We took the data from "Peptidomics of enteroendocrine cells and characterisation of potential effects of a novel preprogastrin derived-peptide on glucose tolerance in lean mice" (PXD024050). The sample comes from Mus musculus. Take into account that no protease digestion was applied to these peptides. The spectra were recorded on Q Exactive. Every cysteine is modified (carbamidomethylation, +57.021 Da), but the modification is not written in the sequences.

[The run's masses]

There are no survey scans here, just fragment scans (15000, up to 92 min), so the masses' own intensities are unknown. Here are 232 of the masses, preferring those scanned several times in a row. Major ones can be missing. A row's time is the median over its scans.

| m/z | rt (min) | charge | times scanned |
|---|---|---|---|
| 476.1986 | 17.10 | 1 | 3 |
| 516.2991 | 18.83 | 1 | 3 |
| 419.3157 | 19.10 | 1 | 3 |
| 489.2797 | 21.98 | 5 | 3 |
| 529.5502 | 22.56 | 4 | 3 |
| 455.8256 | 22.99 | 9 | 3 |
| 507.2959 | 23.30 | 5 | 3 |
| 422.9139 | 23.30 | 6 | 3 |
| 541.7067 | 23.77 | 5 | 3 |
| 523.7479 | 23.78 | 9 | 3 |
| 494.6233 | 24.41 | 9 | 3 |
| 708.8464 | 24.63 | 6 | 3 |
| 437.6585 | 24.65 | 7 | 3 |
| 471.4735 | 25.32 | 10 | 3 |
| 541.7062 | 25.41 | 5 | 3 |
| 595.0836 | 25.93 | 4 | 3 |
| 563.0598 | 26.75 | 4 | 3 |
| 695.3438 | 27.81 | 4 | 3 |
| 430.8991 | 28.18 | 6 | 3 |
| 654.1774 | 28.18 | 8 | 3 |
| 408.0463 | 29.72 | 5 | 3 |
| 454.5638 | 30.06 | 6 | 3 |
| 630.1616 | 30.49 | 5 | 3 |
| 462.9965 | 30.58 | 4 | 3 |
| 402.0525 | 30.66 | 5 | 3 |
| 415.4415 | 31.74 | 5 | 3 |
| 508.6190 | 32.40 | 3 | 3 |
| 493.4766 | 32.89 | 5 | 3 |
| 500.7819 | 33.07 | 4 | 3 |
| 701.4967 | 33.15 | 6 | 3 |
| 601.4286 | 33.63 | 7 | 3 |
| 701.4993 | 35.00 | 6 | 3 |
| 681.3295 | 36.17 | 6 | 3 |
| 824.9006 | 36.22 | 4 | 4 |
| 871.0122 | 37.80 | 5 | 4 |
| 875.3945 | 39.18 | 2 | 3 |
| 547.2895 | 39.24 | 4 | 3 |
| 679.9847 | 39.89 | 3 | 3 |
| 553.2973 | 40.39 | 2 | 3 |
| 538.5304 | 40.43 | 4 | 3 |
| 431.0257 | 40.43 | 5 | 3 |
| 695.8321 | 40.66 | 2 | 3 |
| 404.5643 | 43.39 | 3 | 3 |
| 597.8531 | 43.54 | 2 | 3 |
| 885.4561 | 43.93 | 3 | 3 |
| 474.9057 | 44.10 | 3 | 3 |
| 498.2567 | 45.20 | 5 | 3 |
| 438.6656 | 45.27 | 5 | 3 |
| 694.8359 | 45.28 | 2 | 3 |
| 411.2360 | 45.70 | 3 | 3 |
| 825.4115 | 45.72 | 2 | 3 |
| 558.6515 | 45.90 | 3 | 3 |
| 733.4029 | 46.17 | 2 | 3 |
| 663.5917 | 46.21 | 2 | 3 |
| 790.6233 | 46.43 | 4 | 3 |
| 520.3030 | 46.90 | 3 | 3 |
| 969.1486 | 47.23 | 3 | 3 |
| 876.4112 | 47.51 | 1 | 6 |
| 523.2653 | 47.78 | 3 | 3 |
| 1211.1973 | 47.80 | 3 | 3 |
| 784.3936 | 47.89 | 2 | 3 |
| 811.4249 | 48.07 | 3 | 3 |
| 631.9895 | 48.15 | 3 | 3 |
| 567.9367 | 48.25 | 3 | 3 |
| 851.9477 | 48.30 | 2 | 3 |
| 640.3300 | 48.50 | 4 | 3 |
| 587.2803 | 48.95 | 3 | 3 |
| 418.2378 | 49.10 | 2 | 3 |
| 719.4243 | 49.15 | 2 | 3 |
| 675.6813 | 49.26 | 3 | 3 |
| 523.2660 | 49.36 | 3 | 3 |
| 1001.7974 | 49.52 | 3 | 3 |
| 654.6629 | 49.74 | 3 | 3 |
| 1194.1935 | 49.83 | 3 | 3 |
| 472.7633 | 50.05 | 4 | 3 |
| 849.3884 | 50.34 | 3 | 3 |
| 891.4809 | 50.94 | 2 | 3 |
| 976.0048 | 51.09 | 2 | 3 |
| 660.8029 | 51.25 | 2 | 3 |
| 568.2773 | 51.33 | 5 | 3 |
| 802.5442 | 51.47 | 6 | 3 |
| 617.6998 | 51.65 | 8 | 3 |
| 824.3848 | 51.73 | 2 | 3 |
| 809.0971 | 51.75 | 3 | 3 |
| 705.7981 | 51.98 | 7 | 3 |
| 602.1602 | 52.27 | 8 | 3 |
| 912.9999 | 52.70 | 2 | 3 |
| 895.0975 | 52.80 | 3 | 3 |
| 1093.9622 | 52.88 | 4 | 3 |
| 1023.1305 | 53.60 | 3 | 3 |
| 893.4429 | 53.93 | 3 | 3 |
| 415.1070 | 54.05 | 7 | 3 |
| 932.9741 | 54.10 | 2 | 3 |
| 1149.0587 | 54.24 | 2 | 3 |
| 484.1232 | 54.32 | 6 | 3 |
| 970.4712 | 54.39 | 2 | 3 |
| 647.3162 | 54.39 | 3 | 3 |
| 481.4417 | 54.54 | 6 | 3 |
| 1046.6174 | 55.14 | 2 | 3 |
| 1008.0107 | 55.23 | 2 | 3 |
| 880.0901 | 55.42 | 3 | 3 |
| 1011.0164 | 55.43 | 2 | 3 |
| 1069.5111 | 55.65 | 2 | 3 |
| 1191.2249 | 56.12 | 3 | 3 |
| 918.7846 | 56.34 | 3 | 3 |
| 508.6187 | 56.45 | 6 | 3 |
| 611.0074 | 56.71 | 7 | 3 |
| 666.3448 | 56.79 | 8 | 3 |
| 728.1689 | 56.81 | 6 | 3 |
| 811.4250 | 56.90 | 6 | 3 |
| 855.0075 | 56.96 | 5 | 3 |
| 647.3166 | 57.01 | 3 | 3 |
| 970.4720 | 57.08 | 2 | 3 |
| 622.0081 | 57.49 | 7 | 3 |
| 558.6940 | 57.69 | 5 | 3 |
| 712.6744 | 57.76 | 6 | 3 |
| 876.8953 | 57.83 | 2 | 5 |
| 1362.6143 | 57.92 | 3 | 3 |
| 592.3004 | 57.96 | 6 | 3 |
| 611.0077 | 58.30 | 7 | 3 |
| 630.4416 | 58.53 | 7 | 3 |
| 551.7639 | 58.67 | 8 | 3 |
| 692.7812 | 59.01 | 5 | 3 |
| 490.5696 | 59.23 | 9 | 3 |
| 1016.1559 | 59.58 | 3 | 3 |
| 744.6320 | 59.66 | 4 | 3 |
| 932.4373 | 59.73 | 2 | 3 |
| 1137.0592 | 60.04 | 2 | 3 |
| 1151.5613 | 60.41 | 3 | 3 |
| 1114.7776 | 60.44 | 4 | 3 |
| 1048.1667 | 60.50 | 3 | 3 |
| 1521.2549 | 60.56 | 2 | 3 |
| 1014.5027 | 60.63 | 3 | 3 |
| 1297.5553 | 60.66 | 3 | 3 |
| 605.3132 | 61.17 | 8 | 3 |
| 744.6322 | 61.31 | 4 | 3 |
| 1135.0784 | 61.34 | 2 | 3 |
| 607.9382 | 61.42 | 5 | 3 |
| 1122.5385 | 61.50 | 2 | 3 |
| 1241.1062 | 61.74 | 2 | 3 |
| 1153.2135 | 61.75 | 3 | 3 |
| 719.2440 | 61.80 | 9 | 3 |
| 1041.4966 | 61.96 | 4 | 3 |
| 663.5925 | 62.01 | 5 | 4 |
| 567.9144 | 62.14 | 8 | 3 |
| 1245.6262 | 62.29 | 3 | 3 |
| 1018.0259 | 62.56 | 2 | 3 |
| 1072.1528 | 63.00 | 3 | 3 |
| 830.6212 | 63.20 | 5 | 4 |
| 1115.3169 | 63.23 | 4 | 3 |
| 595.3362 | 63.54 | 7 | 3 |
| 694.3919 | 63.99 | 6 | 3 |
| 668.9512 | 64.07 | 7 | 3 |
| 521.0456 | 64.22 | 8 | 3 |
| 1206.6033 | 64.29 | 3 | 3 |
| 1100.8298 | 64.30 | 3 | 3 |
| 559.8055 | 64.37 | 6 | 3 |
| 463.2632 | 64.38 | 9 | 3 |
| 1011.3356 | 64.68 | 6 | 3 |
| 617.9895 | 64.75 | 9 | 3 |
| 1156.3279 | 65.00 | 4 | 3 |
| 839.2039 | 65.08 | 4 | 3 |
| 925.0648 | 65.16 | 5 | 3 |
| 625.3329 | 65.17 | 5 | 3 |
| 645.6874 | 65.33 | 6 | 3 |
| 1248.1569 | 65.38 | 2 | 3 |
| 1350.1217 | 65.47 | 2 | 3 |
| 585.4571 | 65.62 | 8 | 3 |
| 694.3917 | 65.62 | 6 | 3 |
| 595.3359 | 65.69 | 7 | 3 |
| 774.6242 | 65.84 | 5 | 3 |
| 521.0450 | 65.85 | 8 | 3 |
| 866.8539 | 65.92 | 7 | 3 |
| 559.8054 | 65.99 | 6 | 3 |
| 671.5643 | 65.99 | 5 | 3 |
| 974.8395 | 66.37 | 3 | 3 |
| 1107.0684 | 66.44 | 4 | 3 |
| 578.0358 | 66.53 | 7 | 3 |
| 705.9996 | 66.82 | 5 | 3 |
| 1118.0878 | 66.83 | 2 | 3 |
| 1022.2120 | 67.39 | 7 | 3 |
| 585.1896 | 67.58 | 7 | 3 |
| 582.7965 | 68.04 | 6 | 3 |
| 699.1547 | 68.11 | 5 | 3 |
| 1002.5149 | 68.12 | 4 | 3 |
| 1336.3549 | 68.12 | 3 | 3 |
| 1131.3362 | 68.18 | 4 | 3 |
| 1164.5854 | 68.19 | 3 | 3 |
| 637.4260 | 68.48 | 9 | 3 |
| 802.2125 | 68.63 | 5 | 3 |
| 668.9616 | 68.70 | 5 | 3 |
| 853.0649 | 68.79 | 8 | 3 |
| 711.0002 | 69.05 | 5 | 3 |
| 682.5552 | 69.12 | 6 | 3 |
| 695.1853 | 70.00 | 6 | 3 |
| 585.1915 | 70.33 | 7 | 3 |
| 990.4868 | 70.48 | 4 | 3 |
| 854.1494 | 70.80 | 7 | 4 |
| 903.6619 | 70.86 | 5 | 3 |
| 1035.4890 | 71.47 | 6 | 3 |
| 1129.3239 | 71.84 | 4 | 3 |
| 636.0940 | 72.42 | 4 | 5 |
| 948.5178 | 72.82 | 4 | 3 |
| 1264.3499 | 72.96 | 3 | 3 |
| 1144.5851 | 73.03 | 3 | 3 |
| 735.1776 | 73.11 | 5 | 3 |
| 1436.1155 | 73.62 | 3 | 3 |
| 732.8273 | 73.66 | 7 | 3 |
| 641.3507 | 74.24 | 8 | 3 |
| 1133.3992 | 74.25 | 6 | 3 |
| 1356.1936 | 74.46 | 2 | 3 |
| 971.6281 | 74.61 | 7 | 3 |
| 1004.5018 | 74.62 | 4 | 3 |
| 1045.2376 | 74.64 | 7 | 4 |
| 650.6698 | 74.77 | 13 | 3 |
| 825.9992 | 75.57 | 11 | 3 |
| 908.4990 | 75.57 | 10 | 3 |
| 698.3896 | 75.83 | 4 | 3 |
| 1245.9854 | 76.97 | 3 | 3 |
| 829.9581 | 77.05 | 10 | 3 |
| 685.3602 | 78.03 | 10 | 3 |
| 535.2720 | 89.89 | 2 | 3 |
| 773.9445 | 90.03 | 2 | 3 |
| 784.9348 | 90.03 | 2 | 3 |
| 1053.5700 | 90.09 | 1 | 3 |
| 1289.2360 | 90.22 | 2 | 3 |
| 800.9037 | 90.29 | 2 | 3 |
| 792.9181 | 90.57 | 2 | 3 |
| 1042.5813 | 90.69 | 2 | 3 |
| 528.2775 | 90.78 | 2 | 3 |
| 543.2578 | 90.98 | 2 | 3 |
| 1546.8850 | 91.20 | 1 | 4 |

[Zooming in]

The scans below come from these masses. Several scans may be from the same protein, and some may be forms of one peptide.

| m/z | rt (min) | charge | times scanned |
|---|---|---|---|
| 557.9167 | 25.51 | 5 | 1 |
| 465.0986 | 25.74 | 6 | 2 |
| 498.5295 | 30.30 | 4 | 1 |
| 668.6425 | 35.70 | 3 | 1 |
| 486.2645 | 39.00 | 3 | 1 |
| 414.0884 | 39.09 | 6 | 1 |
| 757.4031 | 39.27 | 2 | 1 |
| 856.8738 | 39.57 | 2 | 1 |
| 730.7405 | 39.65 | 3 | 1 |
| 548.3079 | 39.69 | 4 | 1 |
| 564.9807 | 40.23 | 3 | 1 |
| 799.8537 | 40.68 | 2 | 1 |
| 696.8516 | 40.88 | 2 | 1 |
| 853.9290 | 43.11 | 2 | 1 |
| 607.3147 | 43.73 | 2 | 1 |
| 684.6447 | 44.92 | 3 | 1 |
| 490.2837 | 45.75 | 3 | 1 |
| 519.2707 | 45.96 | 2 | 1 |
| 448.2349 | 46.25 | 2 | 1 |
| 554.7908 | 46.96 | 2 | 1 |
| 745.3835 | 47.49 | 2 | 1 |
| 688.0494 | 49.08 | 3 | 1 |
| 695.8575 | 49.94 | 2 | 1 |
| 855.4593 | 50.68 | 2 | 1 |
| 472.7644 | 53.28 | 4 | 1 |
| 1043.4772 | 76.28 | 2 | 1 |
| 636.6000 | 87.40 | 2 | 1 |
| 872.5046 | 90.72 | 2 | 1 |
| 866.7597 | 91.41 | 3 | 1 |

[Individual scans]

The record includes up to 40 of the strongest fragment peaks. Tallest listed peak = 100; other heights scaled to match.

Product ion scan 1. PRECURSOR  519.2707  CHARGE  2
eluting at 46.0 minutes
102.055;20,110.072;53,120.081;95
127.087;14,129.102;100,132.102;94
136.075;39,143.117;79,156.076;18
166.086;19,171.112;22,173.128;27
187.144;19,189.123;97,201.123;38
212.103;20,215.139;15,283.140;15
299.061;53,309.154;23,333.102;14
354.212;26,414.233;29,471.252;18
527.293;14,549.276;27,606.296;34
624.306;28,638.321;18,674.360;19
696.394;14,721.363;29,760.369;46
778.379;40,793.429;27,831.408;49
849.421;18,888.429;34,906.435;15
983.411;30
Matched peaks: 132.102 is y(1) +L | 189.123 is y(2) +G | 414.233 is y(5) +PGA | 471.252 is y(6) +G | 212.103 is b(3) +GPG | 624.306 is b(9) | 721.363 is b(10) +P | 778.379 is b(11) +G | 849.421 is b(12) +A | 906.435 is b(13) +G | 171.112 is y(2)-H2O | 549.276 is b(8)-H2O | 606.296 is b(9)-H2O | 760.369 is b(11)-H2O | 831.408 is b(12)-H2O | 888.429 is b(13)-H2O | 127.087 is a(2) | 283.140 is int. GAGP
Call: GPGGLGGAGPGAGL
Estimated confidence: very high, 99%

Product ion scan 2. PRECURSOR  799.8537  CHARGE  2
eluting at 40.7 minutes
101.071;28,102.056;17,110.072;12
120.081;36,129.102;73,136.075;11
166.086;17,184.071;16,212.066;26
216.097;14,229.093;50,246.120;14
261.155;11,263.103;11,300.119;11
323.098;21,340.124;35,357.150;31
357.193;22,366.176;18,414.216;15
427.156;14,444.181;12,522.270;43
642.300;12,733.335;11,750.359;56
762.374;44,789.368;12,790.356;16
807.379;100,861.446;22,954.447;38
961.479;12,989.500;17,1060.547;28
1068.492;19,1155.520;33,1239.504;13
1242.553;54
Matched peaks: 166.086 is y(1) +F | 522.270 is y(5) | 750.359 is y(7) +PM | 807.379 is y(8) +G | 954.447 is y(9) +F | 1068.492 is y(10) +N | 1155.520 is y(11) +S | 1242.553 is y(12) +S | 229.093 is b(2) +NN | 357.150 is b(3) +Q | 444.181 is b(4) +S | 263.103 is y(2)-NH3 | 733.335 is y(7)-NH3 | 790.356 is y(8)-NH3 | 212.066 is b(2)-NH3 | 340.124 is b(3)-NH3 | 427.156 is b(4)-NH3 | 216.097 is int. QS | 357.193 is int. PMK | 414.216 is int. GPMK | 101.071 is immonium Q | 120.081 is immonium F
Call: NNQSSNFGPMKGGNF
Estimated confidence: very high, 99%

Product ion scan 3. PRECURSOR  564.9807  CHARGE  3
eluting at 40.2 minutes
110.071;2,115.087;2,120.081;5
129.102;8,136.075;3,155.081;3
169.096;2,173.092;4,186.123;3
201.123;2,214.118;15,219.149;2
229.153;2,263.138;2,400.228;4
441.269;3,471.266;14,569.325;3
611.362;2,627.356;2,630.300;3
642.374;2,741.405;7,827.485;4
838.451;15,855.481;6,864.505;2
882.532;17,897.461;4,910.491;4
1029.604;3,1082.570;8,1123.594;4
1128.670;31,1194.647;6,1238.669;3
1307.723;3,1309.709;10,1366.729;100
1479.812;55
Matched peaks: 173.092 is y(2) +PG | 400.228 is y(4) +AR | 471.266 is y(5) +A | 627.356 is y(7) +GV | 741.405 is y(9) +GG | 838.451 is y(10) +P | 1082.570 is y(12) +PF | 1238.669 is y(13) +R | 1309.709 is y(14) +A | 1366.729 is y(15) +G | 1479.812 is y(16) +L | 214.118 is b(3) +GGV | 611.362 is b(7) | 855.481 is b(9) +PF | 1123.594 is b(13) | 155.081 is y(2)-H2O | 186.123 is a(3) | 827.485 is a(9) | 120.081 is immonium F
Call: GGVLGARPFPGGGVAARPG
Estimated confidence: very high, 99%

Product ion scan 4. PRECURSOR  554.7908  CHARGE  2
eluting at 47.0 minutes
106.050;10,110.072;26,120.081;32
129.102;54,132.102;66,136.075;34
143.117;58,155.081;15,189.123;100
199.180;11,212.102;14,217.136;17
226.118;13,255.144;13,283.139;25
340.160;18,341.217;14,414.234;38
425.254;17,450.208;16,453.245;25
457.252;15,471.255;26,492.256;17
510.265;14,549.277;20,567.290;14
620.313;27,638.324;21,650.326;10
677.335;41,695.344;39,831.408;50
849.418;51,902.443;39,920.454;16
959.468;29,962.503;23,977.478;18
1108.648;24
Against scan 1, this peptide measures about 71.04 Da heavier. The peaks in common include that scan's y(1), y(2), y(5) and y(6). Moved by the same mass: that scan's b(3) to 283.139 (b(4) here), b(9) to 695.344 (b(10) here), b(11) to 849.418 (b(12) here), b(12) to 920.454 (b(13) here), b(13) to 977.478 (b(14) here).
Matched peaks: 132.102 is y(1) +L | 189.123 is y(2) +G | 414.234 is y(5) +PGA | 471.255 is y(6) +G | 226.118 is b(3) +AGP | 283.139 is b(4) +G | 340.160 is b(5) +G | 453.245 is b(6) +L | 510.265 is b(7) +G | 567.290 is b(8) +G | 638.324 is b(9) +A | 695.344 is b(10) +G | 849.418 is b(12) +PG | 920.454 is b(13) +A | 977.478 is b(14) +G | 492.256 is b(7)-H2O | 549.277 is b(8)-H2O | 620.313 is b(9)-H2O | 677.335 is b(10)-H2O | 831.408 is b(12)-H2O | 902.443 is b(13)-H2O | 959.468 is b(14)-H2O | 255.144 is a(4) | 155.081 is int. GP | 212.102 is int. GPG
Call: AGPGGLGGAGPGAGL
Estimated confidence: very high, 99%

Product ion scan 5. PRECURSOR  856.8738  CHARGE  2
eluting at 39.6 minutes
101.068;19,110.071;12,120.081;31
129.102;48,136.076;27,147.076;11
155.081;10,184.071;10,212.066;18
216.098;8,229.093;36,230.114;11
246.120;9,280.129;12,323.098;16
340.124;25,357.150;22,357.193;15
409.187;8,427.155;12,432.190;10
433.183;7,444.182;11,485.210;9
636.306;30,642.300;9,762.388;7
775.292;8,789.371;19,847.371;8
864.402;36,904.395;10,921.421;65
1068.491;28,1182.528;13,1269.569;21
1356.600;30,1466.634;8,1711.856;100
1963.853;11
Compared with scan 2, the neutral mass is about 114.04 Da heavier. The peaks in common include that scan's b(2), b(3) and b(4). Shifted by that mass: scan 2's y(1) to 280.129 (y(3) here), y(5) to 636.306 (y(7) here), y(7) to 864.402 (y(9) here), y(8) to 921.421 (y(10) here), y(9) to 1068.491 (y(11) here).
Matched peaks: 280.129 is y(3) +FGG | 636.306 is y(7) | 864.402 is y(9) +PM | 921.421 is y(10) +G | 1068.491 is y(11) +F | 1182.528 is y(12) +N | 1269.569 is y(13) +S | 1356.600 is y(14) +S | 229.093 is b(2) +NN | 357.150 is b(3) +Q | 444.182 is b(4) +S | 847.371 is y(9)-NH3 | 904.395 is y(10)-NH3 | 1466.634 is y(15)-H2O | 212.066 is b(2)-NH3 | 340.124 is b(3)-NH3 | 427.155 is b(4)-NH3 | 775.292 is b(7)-NH3 | 155.081 is int. GP | 216.098 is int. QS | 357.193 is int. PMK | 120.081 is immonium F
Call: NNQSSNFGPMKGGNFGG
Estimated confidence: very high, 99%

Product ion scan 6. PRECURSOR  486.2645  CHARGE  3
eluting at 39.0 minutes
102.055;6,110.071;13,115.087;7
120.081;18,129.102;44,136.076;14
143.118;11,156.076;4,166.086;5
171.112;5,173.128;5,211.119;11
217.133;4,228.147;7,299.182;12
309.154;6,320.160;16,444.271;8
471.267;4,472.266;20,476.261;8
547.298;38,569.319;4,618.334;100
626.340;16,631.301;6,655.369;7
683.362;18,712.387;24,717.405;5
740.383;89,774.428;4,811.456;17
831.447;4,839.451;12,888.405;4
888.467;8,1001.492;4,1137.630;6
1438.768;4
Matched peaks: 166.086 is y(1) +F | 320.160 is y(3) +PG | 476.261 is y(4) +R | 547.298 is y(5) +A | 618.334 is y(6) +A | 717.405 is y(7) +V | 774.428 is y(8) +G | 831.447 is y(9) +G | 888.467 is y(10) +G | 228.147 is b(2) +AR | 472.266 is b(4) +PF | 569.319 is b(5) +P | 626.340 is b(6) +G | 683.362 is b(7) +G | 740.383 is b(8) +G | 839.451 is b(9) +V | 1137.630 is b(12) +AAR | 211.119 is b(2)-NH3 | 444.271 is a(4) | 655.369 is a(7) | 712.387 is a(8) | 811.456 is a(9) | 143.118 is int. VA-CO | 171.112 is int. VA | 299.182 is int. AAR | 120.081 is immonium F
Call: ARPFPGGGVAARPGF
Estimated confidence: very high, 99%

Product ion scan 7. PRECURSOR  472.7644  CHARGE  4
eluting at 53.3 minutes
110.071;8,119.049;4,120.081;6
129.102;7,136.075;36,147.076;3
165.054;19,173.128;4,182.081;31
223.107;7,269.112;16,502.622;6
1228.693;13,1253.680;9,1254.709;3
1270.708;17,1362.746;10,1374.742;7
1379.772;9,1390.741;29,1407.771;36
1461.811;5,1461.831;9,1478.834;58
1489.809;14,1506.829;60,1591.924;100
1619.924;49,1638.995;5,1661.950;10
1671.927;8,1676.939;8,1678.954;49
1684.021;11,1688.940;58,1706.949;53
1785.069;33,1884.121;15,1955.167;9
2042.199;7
Matched peaks: 182.081 is y(1) +Y | 269.112 is y(2) +S | 1270.708 is b(11) | 1407.771 is b(12) +H | 1506.829 is b(13) +V | 1619.924 is b(14) +I | 1706.949 is b(15) +S | 1253.680 is b(11)-NH3 | 1390.741 is b(12)-NH3 | 1489.809 is b(13)-NH3 | 1688.940 is b(15)-H2O | 1379.772 is a(12) | 1478.834 is a(13) | 1591.924 is a(14) | 1678.954 is a(15) | 110.071 is immonium H | 120.081 is immonium F | 136.075 is immonium Y
Call: GREFGNLARIRHVISY
Estimated confidence: high, 90%

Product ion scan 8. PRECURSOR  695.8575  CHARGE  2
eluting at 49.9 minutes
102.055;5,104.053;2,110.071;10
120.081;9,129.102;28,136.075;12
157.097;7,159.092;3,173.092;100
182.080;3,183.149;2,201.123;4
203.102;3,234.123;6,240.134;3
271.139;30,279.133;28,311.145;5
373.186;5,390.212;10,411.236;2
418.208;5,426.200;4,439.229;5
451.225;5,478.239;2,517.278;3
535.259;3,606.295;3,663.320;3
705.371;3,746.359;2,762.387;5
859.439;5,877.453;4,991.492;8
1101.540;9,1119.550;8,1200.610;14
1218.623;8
Matched peaks: 173.092 is y(2) +PG | 439.229 is b(6) | 877.453 is b(12) | 991.492 is b(14) +GG | 1119.550 is b(16) +AG | 1218.623 is b(17) +V | 478.239 is b(7)-H2O | 535.259 is b(8)-H2O | 746.359 is b(11)-H2O | 859.439 is b(12)-H2O | 1101.540 is b(16)-H2O | 1200.610 is b(17)-H2O | 411.236 is a(6) | 129.102 is int. GV-CO | 157.097 is int. GV
Call: GGPGGLGGPGGLGGAGVPG
Estimated confidence: high, 90%

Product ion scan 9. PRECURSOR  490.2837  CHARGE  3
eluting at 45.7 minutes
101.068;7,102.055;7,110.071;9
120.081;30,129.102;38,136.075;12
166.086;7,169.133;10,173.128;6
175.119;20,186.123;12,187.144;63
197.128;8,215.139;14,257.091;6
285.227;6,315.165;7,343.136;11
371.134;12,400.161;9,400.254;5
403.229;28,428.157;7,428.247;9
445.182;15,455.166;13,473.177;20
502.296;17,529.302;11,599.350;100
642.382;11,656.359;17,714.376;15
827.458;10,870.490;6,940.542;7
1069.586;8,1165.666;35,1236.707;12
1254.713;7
Matched peaks: 175.119 is y(1) +R | 403.229 is y(3) +LD | 502.296 is y(4) +V | 599.350 is y(5) +P | 714.376 is y(6) +D | 827.458 is y(7) +I | 940.542 is y(8) +I | 1069.586 is y(9) +E | 1254.713 is y(11) +GK | 215.139 is b(2) +TI | 400.254 is b(4) +GK | 529.302 is b(5) +E | 642.382 is b(6) +I | 870.490 is b(8) +ID | 197.128 is b(2)-H2O | 187.144 is a(2) | 186.123 is int. GK | 315.165 is int. GKE | 428.247 is int. IGKE | 102.055 is immonium E
Call: TIGKEIIDPVLDR
Estimated confidence: very high, 99%

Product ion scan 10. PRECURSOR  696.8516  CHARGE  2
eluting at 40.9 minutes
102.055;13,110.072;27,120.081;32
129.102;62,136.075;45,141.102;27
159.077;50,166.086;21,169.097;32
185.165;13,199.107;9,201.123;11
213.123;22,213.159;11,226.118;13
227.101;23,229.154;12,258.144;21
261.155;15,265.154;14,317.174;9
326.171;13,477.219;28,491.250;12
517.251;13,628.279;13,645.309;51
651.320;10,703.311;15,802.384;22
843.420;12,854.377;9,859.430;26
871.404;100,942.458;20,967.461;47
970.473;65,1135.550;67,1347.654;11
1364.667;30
Matched peaks: 166.086 is y(1) +F | 265.154 is y(2) +V | 491.250 is y(4) +PE | 967.461 is y(8) | 1135.550 is y(10) +PA | 159.077 is b(2) +SA | 258.144 is b(3) +V | 326.171 is int. PEV | 477.219 is int. PNHQ | 517.251 is int. PAPNH | 645.309 is int. PAPNHQ | 703.311 is int. PNHQPE | 102.055 is immonium E | 110.072 is immonium H | 120.081 is immonium F
Call: SAVPAPNHQPEVF
Estimated confidence: very high, 99%

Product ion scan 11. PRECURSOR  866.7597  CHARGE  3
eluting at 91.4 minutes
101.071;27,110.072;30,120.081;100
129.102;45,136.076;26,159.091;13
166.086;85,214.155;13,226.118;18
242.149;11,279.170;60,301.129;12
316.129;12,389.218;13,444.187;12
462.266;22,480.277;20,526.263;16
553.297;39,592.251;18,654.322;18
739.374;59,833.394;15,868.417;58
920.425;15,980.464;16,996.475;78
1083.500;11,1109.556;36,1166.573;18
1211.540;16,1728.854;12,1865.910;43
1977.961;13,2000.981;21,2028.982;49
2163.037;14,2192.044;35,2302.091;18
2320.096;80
Matched peaks: 166.086 is y(1) +F | 279.170 is y(2) +L | 553.297 is b(5) | 739.374 is b(6) +W | 868.417 is b(7) +E | 996.475 is b(8) +Q | 1109.556 is b(9) +I | 1166.573 is b(10) +G | 1728.854 is b(15) | 1865.910 is b(16) +H | 2028.982 is b(17) +Y | 2192.044 is b(18) +Y | 2320.096 is b(19) +Q | 389.218 is y(3)-H2O | 2302.091 is b(19)-H2O | 2000.981 is a(17) | 214.155 is int. QI-CO | 242.149 is int. QI | 301.129 is int. HY | 316.129 is int. WE | 444.187 is int. WEQ | 526.263 is int. PIWE | 592.251 is int. QHYY | 654.322 is int. PIWEQ | 101.071 is immonium Q | 110.072 is immonium H | 120.081 is immonium F | 136.076 is immonium Y | 159.091 is immonium W
Call: (ac)-GDKPIWEQIGSSFIQHYYQLF
Estimated confidence: very high, 99%

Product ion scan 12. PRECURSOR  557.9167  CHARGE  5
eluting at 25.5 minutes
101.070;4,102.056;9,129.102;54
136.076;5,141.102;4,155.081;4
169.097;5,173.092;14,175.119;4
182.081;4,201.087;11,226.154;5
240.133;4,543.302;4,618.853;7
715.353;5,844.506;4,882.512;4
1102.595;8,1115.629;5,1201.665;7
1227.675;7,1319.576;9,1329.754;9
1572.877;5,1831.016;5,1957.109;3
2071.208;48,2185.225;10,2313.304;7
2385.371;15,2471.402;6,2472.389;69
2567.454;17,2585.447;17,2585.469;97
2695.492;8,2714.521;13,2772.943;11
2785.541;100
Matched peaks: 175.119 is y(1) +R | 844.506 is y(7) | 1102.595 is y(9) +EE | 1201.665 is y(10) +V | 1329.754 is y(11) +K | 1572.877 is y(13) +KD | 2071.208 is y(17) | 2385.371 is y(20) +AKD | 2472.389 is y(21) +S | 2585.469 is y(22) +L | 2714.521 is y(23) +E | 201.087 is b(2) +AE | 715.353 is b(7) | 543.302 is b(10)++ +LKE | 1227.675 is y(21)-H2O++ | 2567.454 is y(22)-H2O | 173.092 is a(2) | 2785.541 is precursor | 102.056 is immonium E
Call: AELSAKDLKEKKDKVEEKAGRKER
Estimated confidence: very high, 99%

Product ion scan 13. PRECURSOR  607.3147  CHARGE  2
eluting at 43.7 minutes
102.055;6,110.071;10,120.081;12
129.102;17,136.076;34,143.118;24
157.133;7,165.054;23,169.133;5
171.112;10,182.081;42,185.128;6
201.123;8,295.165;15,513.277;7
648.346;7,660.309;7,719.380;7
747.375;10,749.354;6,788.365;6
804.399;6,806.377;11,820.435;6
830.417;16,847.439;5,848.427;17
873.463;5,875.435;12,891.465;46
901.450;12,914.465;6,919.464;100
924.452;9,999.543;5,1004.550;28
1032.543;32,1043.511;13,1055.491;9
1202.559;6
Matched peaks: 182.081 is y(1) +Y | 295.165 is y(2) +L | 914.465 is y(8) | 1043.511 is y(9) +E | 171.112 is b(2) +GI | 513.277 is b(5) +EGR | 747.375 is b(7) +YA | 848.427 is b(8) +T | 919.464 is b(9) +A | 1032.543 is b(10) +L | 830.417 is b(8)-H2O | 901.450 is b(9)-H2O | 143.118 is a(2) | 719.380 is a(7) | 820.435 is a(8) | 891.465 is a(9) | 1004.550 is a(10) | 157.133 is int. AL-CO | 185.128 is int. AL | 102.055 is immonium E | 136.076 is immonium Y
Call: GIEGRYATALY
Estimated confidence: very high, 99%

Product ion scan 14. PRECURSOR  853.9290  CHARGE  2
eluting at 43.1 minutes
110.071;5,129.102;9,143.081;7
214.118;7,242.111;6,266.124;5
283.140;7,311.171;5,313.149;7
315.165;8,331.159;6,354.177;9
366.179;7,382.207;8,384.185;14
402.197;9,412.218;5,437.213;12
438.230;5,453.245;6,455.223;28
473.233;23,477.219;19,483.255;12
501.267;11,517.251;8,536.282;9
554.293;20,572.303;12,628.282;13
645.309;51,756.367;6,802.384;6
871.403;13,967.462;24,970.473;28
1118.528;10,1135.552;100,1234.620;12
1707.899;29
Against scan 10, this peptide measures about 314.15 Da heavier. Recurring here: scan 10's y(8) and y(10). Shifted by that mass: scan 10's b(2) to 473.233 (b(6) here), b(3) to 572.303 (b(7) here).
Matched peaks: 756.367 is y(6) | 967.462 is y(8) +PN | 1135.552 is y(10) +PA | 1234.620 is y(11) +V | 143.081 is b(2) +AA | 214.118 is b(3) +A | 315.165 is b(4) +T | 402.197 is b(5) +S | 473.233 is b(6) +A | 572.303 is b(7) +V | 1118.528 is y(10)-NH3 | 384.185 is b(5)-H2O | 455.223 is b(6)-H2O | 554.293 is b(7)-H2O | 266.124 is int. HQ | 283.140 is int. APN | 331.159 is int. AATS | 477.219 is int. PNHQ | 517.251 is int. PAPNH | 645.309 is int. PAPNHQ | 110.071 is immonium H
Call: AAATSAVPAPNHQPEVF
Estimated confidence: very high, 99%

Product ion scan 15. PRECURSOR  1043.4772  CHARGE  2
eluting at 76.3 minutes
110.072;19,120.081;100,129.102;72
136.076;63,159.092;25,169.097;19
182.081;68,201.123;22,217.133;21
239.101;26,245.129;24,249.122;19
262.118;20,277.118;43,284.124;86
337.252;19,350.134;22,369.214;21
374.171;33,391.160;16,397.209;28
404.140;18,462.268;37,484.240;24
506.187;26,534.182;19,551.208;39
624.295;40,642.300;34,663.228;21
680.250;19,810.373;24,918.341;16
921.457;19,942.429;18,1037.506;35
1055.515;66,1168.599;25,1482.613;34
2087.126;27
Matched peaks: 182.081 is y(1) +Y | 239.101 is y(2) +G | 918.341 is y(8) | 169.097 is b(2) +PA | 284.124 is b(3) +D | 397.209 is b(4) +L | 484.240 is b(5) +S | 942.429 is b(9) | 1055.515 is b(10) +L | 1168.599 is b(11) +L | 350.134 is y(3)-H2O | 624.295 is b(7)-H2O | 810.373 is b(8)-H2O | 1037.506 is b(10)-H2O | 369.214 is a(4) | 201.123 is int. LS | 249.122 is int. FE-CO | 262.118 is int. NF | 277.118 is int. FE | 391.160 is int. NFE | 404.140 is int. SSDN | 506.187 is int. DNFE | 120.081 is immonium F | 136.076 is immonium Y | 159.092 is immonium W
Call: PADLSGTWNLLSSDNFEGY
Estimated confidence: very high, 99%

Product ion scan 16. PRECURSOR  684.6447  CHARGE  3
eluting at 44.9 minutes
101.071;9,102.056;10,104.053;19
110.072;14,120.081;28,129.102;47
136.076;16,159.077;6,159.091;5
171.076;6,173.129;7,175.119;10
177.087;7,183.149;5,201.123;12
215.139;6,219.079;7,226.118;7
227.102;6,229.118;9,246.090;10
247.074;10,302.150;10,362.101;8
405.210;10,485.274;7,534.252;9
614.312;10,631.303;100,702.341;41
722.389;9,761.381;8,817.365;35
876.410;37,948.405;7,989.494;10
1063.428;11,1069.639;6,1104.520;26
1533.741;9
Matched peaks: 175.119 is y(1) +R | 405.210 is y(3) +TE | 534.252 is y(4) +E | 631.303 is y(5) +P | 702.341 is y(6) +A | 817.365 is y(7) +D | 948.405 is y(8) +M | 1063.428 is y(9) +D | 485.274 is b(4) | 614.312 is b(5) +E | 761.381 is b(6) +F | 876.410 is b(7) +D | 989.494 is b(8) +I | 1104.520 is b(9) +D | 201.123 is int. DI-CO | 219.079 is int. DM-CO | 227.102 is int. PE | 229.118 is int. DI | 247.074 is int. DM | 362.101 is int. DMD | 101.071 is immonium Q | 102.056 is immonium E | 104.053 is immonium M | 120.081 is immonium F
Call: KVQEEFDIDMDAPETER
Estimated confidence: very high, 99%

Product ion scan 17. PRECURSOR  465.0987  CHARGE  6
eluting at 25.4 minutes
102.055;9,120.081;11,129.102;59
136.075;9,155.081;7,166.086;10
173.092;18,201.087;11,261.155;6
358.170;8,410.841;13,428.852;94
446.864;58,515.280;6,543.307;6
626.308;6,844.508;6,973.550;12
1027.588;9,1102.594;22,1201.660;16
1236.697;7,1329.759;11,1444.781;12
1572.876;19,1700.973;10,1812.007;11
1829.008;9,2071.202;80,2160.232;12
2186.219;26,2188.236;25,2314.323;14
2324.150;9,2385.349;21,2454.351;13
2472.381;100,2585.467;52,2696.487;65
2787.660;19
Same neutral mass as scan 12, in a different charge state and at about the same time. The peaks in common include that scan's y(9), y(10), y(11), y(13), y(17), y(20), y(21) and y(22).
Matched peaks: 844.508 is y(7) | 973.550 is y(8) +E | 1102.594 is y(9) +E | 1201.660 is y(10) +V | 1329.759 is y(11) +K | 1444.781 is y(12) +D | 1572.876 is y(13) +K | 1700.973 is y(14) +K | 2071.202 is y(17) +LKE | 2186.219 is y(18) +D | 2314.323 is y(19) +K | 2385.349 is y(20) +A | 2472.381 is y(21) +S | 1236.697 is y(21)++ | 2585.467 is y(22) +L | 201.087 is b(2) +AE | 1812.007 is y(15)-H2O | 1027.588 is y(17)-NH3++ | 2454.351 is y(21)-H2O | 2696.487 is y(23)-H2O | 173.092 is a(2) | 102.055 is immonium E
Call: AELSAKDLKEKKDKVEEKAGRKER
Estimated confidence: very high, 99%

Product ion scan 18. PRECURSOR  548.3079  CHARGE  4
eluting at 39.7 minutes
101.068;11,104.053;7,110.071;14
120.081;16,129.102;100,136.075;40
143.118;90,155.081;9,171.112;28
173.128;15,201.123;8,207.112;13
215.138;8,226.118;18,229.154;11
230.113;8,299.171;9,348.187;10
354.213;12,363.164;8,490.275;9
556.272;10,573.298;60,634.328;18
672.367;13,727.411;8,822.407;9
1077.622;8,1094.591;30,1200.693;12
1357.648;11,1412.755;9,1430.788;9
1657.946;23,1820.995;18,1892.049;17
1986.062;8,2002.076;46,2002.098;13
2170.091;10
Matched peaks: 348.187 is y(3) +KNS | 573.298 is y(5) +PQ | 672.367 is y(6) +V | 1200.693 is y(11) | 1657.946 is y(15) | 1820.995 is y(16) +Y | 1892.049 is y(17) +A | 171.112 is b(2) +GL | 299.171 is b(3) +Q | 230.113 is y(4)-NH3++ | 556.272 is y(5)-NH3 | 2002.098 is y(18)-H2O | 143.118 is a(2) | 173.128 is int. TV-CO | 201.123 is int. TV | 226.118 is int. PQ | 354.213 is int. PQK | 363.164 is int. QAY | 136.075 is immonium Y
Call: GLQAYTEVKTVTVKVPQKNS
Estimated confidence: high, 90%

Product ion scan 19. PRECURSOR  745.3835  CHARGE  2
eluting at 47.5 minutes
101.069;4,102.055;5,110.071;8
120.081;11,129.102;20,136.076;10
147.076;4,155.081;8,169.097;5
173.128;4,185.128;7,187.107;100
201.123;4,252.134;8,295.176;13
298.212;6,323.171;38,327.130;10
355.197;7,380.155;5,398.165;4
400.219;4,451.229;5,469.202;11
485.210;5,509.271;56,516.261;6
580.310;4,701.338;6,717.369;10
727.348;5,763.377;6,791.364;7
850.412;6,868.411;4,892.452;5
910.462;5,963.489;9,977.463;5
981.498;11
Matched peaks: 187.107 is y(2) +PA | 355.197 is y(4) +PA | 509.271 is y(6) +PG | 580.310 is y(7) +A | 977.463 is y(12) | 185.128 is b(2) +AL | 298.212 is b(3) +L | 910.462 is b(11) | 981.498 is b(12) +A | 169.097 is y(2)-H2O | 892.452 is b(11)-H2O | 963.489 is b(12)-H2O | 155.081 is int. PG | 252.134 is int. PGP | 323.171 is int. APGP | 327.130 is int. PGGD | 398.165 is int. PGGDA | 469.202 is int. PGGDAA
Call: ALLAGSPGGDAAPGPAPA
Estimated confidence: high, 90%

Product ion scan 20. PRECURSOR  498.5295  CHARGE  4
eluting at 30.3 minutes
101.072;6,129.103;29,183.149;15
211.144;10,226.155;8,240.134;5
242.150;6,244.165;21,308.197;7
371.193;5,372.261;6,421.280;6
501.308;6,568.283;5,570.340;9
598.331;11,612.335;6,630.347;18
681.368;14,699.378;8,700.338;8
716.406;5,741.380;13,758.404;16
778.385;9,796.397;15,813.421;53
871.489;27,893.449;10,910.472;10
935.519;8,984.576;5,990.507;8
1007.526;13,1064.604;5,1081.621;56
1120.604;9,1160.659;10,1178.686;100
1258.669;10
Matched peaks: 244.165 is y(2) +PK | 372.261 is y(3) +K | 501.308 is y(4) +E | 630.347 is y(5) +E | 758.404 is y(6) +Q | 871.489 is y(7) +I | 984.576 is y(8) +I | 1081.621 is y(9) +P | 1178.686 is y(10) +P | 242.150 is b(2) +LQ | 598.331 is b(5) +REA | 699.378 is b(6) +T | 813.421 is b(7) +N | 910.472 is b(8) +P | 1007.526 is b(9) +P | 1120.604 is b(10) +I | 129.103 is y(1)-H2O | 226.155 is y(2)-H2O | 612.335 is y(5)-H2O | 741.380 is y(6)-NH3 | 371.193 is y(6)-NH3++ | 1064.604 is y(9)-NH3 | 1160.659 is y(10)-H2O | 796.397 is b(7)-NH3 | 893.449 is b(8)-NH3 | 990.507 is b(9)-NH3 | 570.340 is a(5) | 183.149 is int. PI-CO | 211.144 is int. PI | 308.197 is int. PPI | 421.280 is int. PPII | 101.072 is immonium Q
Call: LQREATNPPIIQEEKPK
Estimated confidence: very high, 99%

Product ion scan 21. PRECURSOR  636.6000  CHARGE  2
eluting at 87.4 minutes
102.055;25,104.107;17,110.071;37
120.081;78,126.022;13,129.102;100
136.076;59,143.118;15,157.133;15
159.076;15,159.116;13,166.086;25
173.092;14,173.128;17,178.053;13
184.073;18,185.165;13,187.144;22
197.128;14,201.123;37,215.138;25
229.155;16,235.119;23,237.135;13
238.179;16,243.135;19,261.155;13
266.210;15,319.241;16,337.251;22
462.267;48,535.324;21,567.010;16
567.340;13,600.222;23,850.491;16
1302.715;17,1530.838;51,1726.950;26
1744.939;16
Matched peaks: none made
Call: no confident match

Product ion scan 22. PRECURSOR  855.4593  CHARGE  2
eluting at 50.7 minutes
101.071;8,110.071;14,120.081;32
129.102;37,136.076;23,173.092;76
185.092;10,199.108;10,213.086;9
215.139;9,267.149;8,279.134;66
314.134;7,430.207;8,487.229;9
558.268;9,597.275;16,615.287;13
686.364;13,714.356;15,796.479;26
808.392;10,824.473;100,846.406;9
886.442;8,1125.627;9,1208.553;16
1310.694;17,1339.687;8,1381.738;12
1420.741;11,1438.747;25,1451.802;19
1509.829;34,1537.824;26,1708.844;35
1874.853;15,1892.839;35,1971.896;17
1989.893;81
Matched peaks: 173.092 is y(2) +PG | 886.442 is y(11) | 824.473 is b(10) | 1310.694 is b(16) | 1381.738 is b(17) +A | 1438.747 is b(18) +G | 1537.824 is b(19) +V | 1420.741 is b(18)-H2O | 796.479 is a(10) | 1509.829 is a(19) | 430.207 is int. PGFGA | 487.229 is int. PGFGAG | 120.081 is immonium F
Call: RAAAGLGAGVPGFGAGAGVPG
Estimated confidence: high, 90%

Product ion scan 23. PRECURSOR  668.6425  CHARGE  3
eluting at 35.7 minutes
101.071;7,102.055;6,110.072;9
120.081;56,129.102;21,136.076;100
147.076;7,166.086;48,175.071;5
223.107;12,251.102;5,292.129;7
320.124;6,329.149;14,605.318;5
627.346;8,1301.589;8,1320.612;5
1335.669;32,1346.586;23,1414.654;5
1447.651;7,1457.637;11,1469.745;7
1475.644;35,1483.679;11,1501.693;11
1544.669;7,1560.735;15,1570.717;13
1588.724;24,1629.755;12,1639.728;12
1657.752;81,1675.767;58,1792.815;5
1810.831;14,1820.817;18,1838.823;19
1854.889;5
Matched peaks: 166.086 is y(1) +F | 329.149 is y(2) +Y | 175.071 is b(2) +SS | 1346.586 is b(11) | 1475.644 is b(12) +E | 1588.724 is b(13) +L | 1675.767 is b(14) +S | 1838.823 is b(15) +Y | 320.124 is b(3)-H2O | 1457.637 is b(12)-H2O | 1570.717 is b(13)-H2O | 1657.752 is b(14)-H2O | 1820.817 is b(15)-H2O | 147.076 is a(2) | 1447.651 is a(12) | 1560.735 is a(13) | 1810.831 is a(15) | 223.107 is int. SY-CO | 251.102 is int. SY | 292.129 is int. YQ | 101.071 is immonium Q | 102.055 is immonium E | 110.072 is immonium H | 120.081 is immonium F | 136.076 is immonium Y
Call: SSYQTNKERHDELSYF
Estimated confidence: high, 90%

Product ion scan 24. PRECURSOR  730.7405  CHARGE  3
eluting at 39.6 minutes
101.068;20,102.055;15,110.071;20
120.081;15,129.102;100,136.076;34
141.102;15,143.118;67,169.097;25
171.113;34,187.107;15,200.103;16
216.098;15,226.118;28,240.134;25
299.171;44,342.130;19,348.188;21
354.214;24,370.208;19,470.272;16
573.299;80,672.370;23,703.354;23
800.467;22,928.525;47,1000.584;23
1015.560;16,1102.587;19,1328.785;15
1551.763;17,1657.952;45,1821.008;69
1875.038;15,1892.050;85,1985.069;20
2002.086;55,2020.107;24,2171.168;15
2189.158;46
The same neutral mass as scan 18, in a different charge state and at about the same time. Recurring here: that scan's b(2), b(3), y(3), y(5), y(6), y(15), y(16) and y(17).
Matched peaks: 348.188 is y(3) +KNS | 573.299 is y(5) +PQ | 672.370 is y(6) +V | 800.467 is y(7) +K | 1000.584 is y(9) +TV | 1328.785 is y(12) +KTV | 1657.952 is y(15) +TEV | 1821.008 is y(16) +Y | 1892.050 is y(17) +A | 2020.107 is y(18) +Q | 171.113 is b(2) +GL | 299.171 is b(3) +Q | 370.208 is b(4) +A | 1875.038 is y(17)-NH3 | 2002.086 is y(18)-H2O | 143.118 is a(2) | 200.103 is int. QA | 226.118 is int. PQ | 354.214 is int. PQK | 102.055 is immonium E | 136.076 is immonium Y
Call: GLQAYTEVKTVTVKVPQKNS
Estimated confidence: very high, 99%

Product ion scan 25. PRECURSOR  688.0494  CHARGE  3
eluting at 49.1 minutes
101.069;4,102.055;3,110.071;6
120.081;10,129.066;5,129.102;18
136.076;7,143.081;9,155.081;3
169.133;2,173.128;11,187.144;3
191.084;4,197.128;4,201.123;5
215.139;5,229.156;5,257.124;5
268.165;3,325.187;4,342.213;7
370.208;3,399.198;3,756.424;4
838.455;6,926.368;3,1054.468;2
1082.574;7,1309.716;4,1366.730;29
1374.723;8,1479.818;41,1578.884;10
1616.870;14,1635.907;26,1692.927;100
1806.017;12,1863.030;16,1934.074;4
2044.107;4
Against scan 3, this peptide measures about 369.21 Da heavier. The peaks in common include that scan's y(10), y(12), y(14), y(15) and y(16).
Matched peaks: 838.455 is y(10) | 1082.574 is y(12) +PF | 1309.716 is y(14) +AR | 1366.730 is y(15) +G | 1479.818 is y(16) +L | 1578.884 is y(17) +V | 1635.907 is y(18) +G | 1692.927 is y(19) +G | 1806.017 is y(20) +L | 1863.030 is y(21) +G | 1934.074 is y(22) +A | 129.066 is b(2) +GA | 257.124 is b(4) +AG | 370.208 is b(5) +L | 155.081 is y(2)-H2O | 101.069 is a(2) | 342.213 is a(5) | 143.081 is int. AA | 120.081 is immonium F
Call: GAAGLGGVLGARPFPGGGVAARPG
Estimated confidence: high, 90%

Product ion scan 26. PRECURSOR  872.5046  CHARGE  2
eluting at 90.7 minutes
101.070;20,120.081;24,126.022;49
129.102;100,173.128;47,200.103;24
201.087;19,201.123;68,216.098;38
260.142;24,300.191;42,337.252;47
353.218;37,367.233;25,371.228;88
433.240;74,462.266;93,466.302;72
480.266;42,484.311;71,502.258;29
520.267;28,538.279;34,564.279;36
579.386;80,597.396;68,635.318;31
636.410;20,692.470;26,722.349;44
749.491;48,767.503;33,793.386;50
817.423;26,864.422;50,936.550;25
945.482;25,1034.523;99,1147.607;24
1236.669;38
Matched peaks: 433.240 is y(4) | 564.279 is y(5) +M | 635.318 is y(6) +A | 722.349 is y(7) +S | 793.386 is y(8) +A | 864.422 is y(9) +A | 1034.523 is y(11) +GL | 1147.607 is y(12) +L | 201.123 is b(2) +TV | 300.191 is b(3) +V | 371.228 is b(4) +A | 484.311 is b(5) +I | 597.396 is b(6) +L | 767.503 is b(8) +LG | 200.103 is y(2)-H2O | 201.087 is y(2)-NH3 | 353.218 is b(4)-H2O | 466.302 is b(5)-H2O | 579.386 is b(6)-H2O | 692.470 is b(7)-H2O | 749.491 is b(8)-H2O | 173.128 is a(2) | 216.098 is int. SQ | 260.142 is int. MK | 101.070 is immonium Q
Call: TVVAILLGLAASAMKSQA
Estimated confidence: very high, 99%

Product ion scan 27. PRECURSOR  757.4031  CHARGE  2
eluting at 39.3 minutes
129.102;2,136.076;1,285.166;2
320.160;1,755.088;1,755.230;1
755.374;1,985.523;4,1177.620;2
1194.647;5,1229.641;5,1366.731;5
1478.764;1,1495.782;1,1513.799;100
Against scan 6, the neutral mass is about 57.02 Da heavier. Shared peaks include that scan's y(3). Moved by the same mass: scan 6's b(2) to 285.166 (b(3) here), b(12) to 1194.647 (b(13) here).
Matched peaks: 320.160 is y(3) +PGF | 985.523 is y(11) | 1229.641 is y(13) +PF | 285.166 is b(3) +GAR | 1194.647 is b(13) | 1177.620 is b(13)-NH3 | 1513.799 is precursor
Call: GARPFPGGGVAARPGF
Estimated confidence: low, 60%

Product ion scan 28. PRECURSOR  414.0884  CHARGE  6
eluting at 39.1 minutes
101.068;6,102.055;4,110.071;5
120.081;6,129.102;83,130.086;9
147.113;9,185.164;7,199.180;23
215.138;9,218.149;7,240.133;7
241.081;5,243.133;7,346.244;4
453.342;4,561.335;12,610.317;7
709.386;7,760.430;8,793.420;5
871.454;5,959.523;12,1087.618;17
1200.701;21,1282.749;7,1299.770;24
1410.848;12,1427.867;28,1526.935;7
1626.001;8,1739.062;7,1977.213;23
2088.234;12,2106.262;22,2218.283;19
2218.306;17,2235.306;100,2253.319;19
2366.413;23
Matched peaks: 147.113 is y(1) +K | 218.149 is y(2) +A | 346.244 is y(3) +K | 561.335 is y(5) +SQ | 760.430 is y(7) +AQ | 959.523 is y(9) +AQ | 1087.618 is y(10) +K | 1200.701 is y(11) +L | 1299.770 is y(12) +V | 1427.867 is y(13) +K | 1526.935 is y(14) +V | 1626.001 is y(15) +V | 2253.319 is y(20) | 2366.413 is y(21) +I | 129.102 is y(1)-H2O | 130.086 is y(1)-NH3 | 871.454 is y(8)-NH3 | 1282.749 is y(12)-NH3 | 1410.848 is y(13)-NH3 | 1977.213 is y(18)-H2O | 2106.262 is y(19)-H2O | 2235.306 is y(20)-H2O | 199.180 is a(2) | 215.138 is int. IE-CO | 243.133 is int. IE | 102.055 is immonium E
Call: LIEEQKIVVKVLKAQAQSQKAK
Estimated confidence: very high, 99%

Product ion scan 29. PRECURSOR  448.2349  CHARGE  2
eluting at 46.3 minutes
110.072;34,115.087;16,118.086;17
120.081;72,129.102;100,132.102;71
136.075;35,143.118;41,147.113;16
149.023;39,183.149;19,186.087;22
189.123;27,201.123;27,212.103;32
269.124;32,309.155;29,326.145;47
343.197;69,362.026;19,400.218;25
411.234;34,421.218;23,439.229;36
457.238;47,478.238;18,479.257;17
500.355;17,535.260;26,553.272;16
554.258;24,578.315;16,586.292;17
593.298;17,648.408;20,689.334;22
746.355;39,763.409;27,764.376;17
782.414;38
Matched peaks: 132.102 is y(1) +L | 189.123 is y(2) +G | 343.197 is y(4) +PG | 400.218 is y(5) +G | 457.238 is y(6) +G | 212.103 is b(3) +GGP | 269.124 is b(4) +G | 326.145 is b(5) +G | 439.229 is b(6) +L | 553.272 is b(8) +GG | 421.218 is b(6)-H2O | 478.238 is b(7)-H2O | 535.260 is b(8)-H2O | 689.334 is b(10)-H2O | 746.355 is b(11)-H2O | 411.234 is a(6)
Call: GGPGGLGGPGGL
Estimated confidence: very high, 99%

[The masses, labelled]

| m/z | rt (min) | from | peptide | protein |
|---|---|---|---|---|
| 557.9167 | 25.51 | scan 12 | AELSAKDLKEKKDKVEEKAGRKER | Ptms |
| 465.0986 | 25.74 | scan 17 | AELSAKDLKEKKDKVEEKAGRKER | Ptms |
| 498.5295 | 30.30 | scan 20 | LQREATNPPIIQEEKPK | Pdia3 |
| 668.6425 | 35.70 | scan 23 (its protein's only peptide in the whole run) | SSYQTNKERHDELSYF | Cstb (rests on one peptide) |
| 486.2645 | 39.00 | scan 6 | ARPFPGGGVAARPGF | Eln |
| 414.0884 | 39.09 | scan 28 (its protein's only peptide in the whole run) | LIEEQKIVVKVLKAQAQSQKAK | Rpl34 (rests on one peptide) |
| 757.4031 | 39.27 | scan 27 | GARPFPGGGVAARPGF (uncertain) | Eln, if the peptide is right |
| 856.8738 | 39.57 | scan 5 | NNQSSNFGPMKGGNFGG | Hnrnpa1 |
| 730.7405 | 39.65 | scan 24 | GLQAYTEVKTVTVKVPQKNS | Aldh2 |
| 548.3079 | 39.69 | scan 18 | GLQAYTEVKTVTVKVPQKNS | Aldh2 |
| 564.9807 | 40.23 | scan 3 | GGVLGARPFPGGGVAARPG | Eln |
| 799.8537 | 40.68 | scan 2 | NNQSSNFGPMKGGNF | Hnrnpa1 |
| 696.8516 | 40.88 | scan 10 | SAVPAPNHQPEVF | Aldh2 |
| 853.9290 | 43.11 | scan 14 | AAATSAVPAPNHQPEVF | Aldh2 |
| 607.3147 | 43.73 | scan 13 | GIEGRYATALY | Atp5po |
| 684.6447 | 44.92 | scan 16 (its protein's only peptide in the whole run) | KVQEEFDIDMDAPETER | Pcp4 (rests on one peptide) |
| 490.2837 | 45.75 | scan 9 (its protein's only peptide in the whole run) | TIGKEIIDPVLDR | Tuba4a (rests on one peptide) |
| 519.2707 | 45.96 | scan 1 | GPGGLGGAGPGAGL | Eln |
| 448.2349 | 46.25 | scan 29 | GGPGGLGGPGGL | Eln |
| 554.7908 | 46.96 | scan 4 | AGPGGLGGAGPGAGL | Eln |
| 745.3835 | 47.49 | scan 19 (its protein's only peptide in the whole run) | ALLAGSPGGDAAPGPAPA | Ybx3 (rests on one peptide) |
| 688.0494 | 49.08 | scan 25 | GAAGLGGVLGARPFPGGGVAARPG | Eln |
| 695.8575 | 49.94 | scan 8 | GGPGGLGGPGGLGGAGVPG | Eln |
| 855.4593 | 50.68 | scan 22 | RAAAGLGAGVPGFGAGAGVPG | Eln |
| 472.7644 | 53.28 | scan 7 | GREFGNLARIRHVISY | Uqcrq |
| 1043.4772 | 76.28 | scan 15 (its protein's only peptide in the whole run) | PADLSGTWNLLSSDNFEGY | Rbp7 (rests on one peptide) |
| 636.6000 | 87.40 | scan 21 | unassigned | - |
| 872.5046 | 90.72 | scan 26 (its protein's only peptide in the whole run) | TVVAILLGLAASAMKSQA | Higd2a (rests on one peptide) |
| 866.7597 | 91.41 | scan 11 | (ac)-GDKPIWEQIGSSFIQHYYQLF | Nutf2 |

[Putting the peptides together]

- Scans 1, 3, 4, 6, 8, 22, 25 and 29: 8 peptides of Elastin (Eln, P54320). These scans cover residues 82-96, 607-627, 679-703 and 788-812 of its 860 residues. Scan 27 may belong here too.
- Scans 2 and 5: 2 peptides of Heterogeneous nuclear ribonucleoprotein A1 (Hnrnpa1, P49312). These scans cover residues 267-283 of its 320 residues.
- Scans 10, 14, 18 and 24: 3 peptides of Aldehyde dehydrogenase, mitochondrial (Aldh2, P47738). These scans cover residues 21-37 and 500-519 of its 519 residues.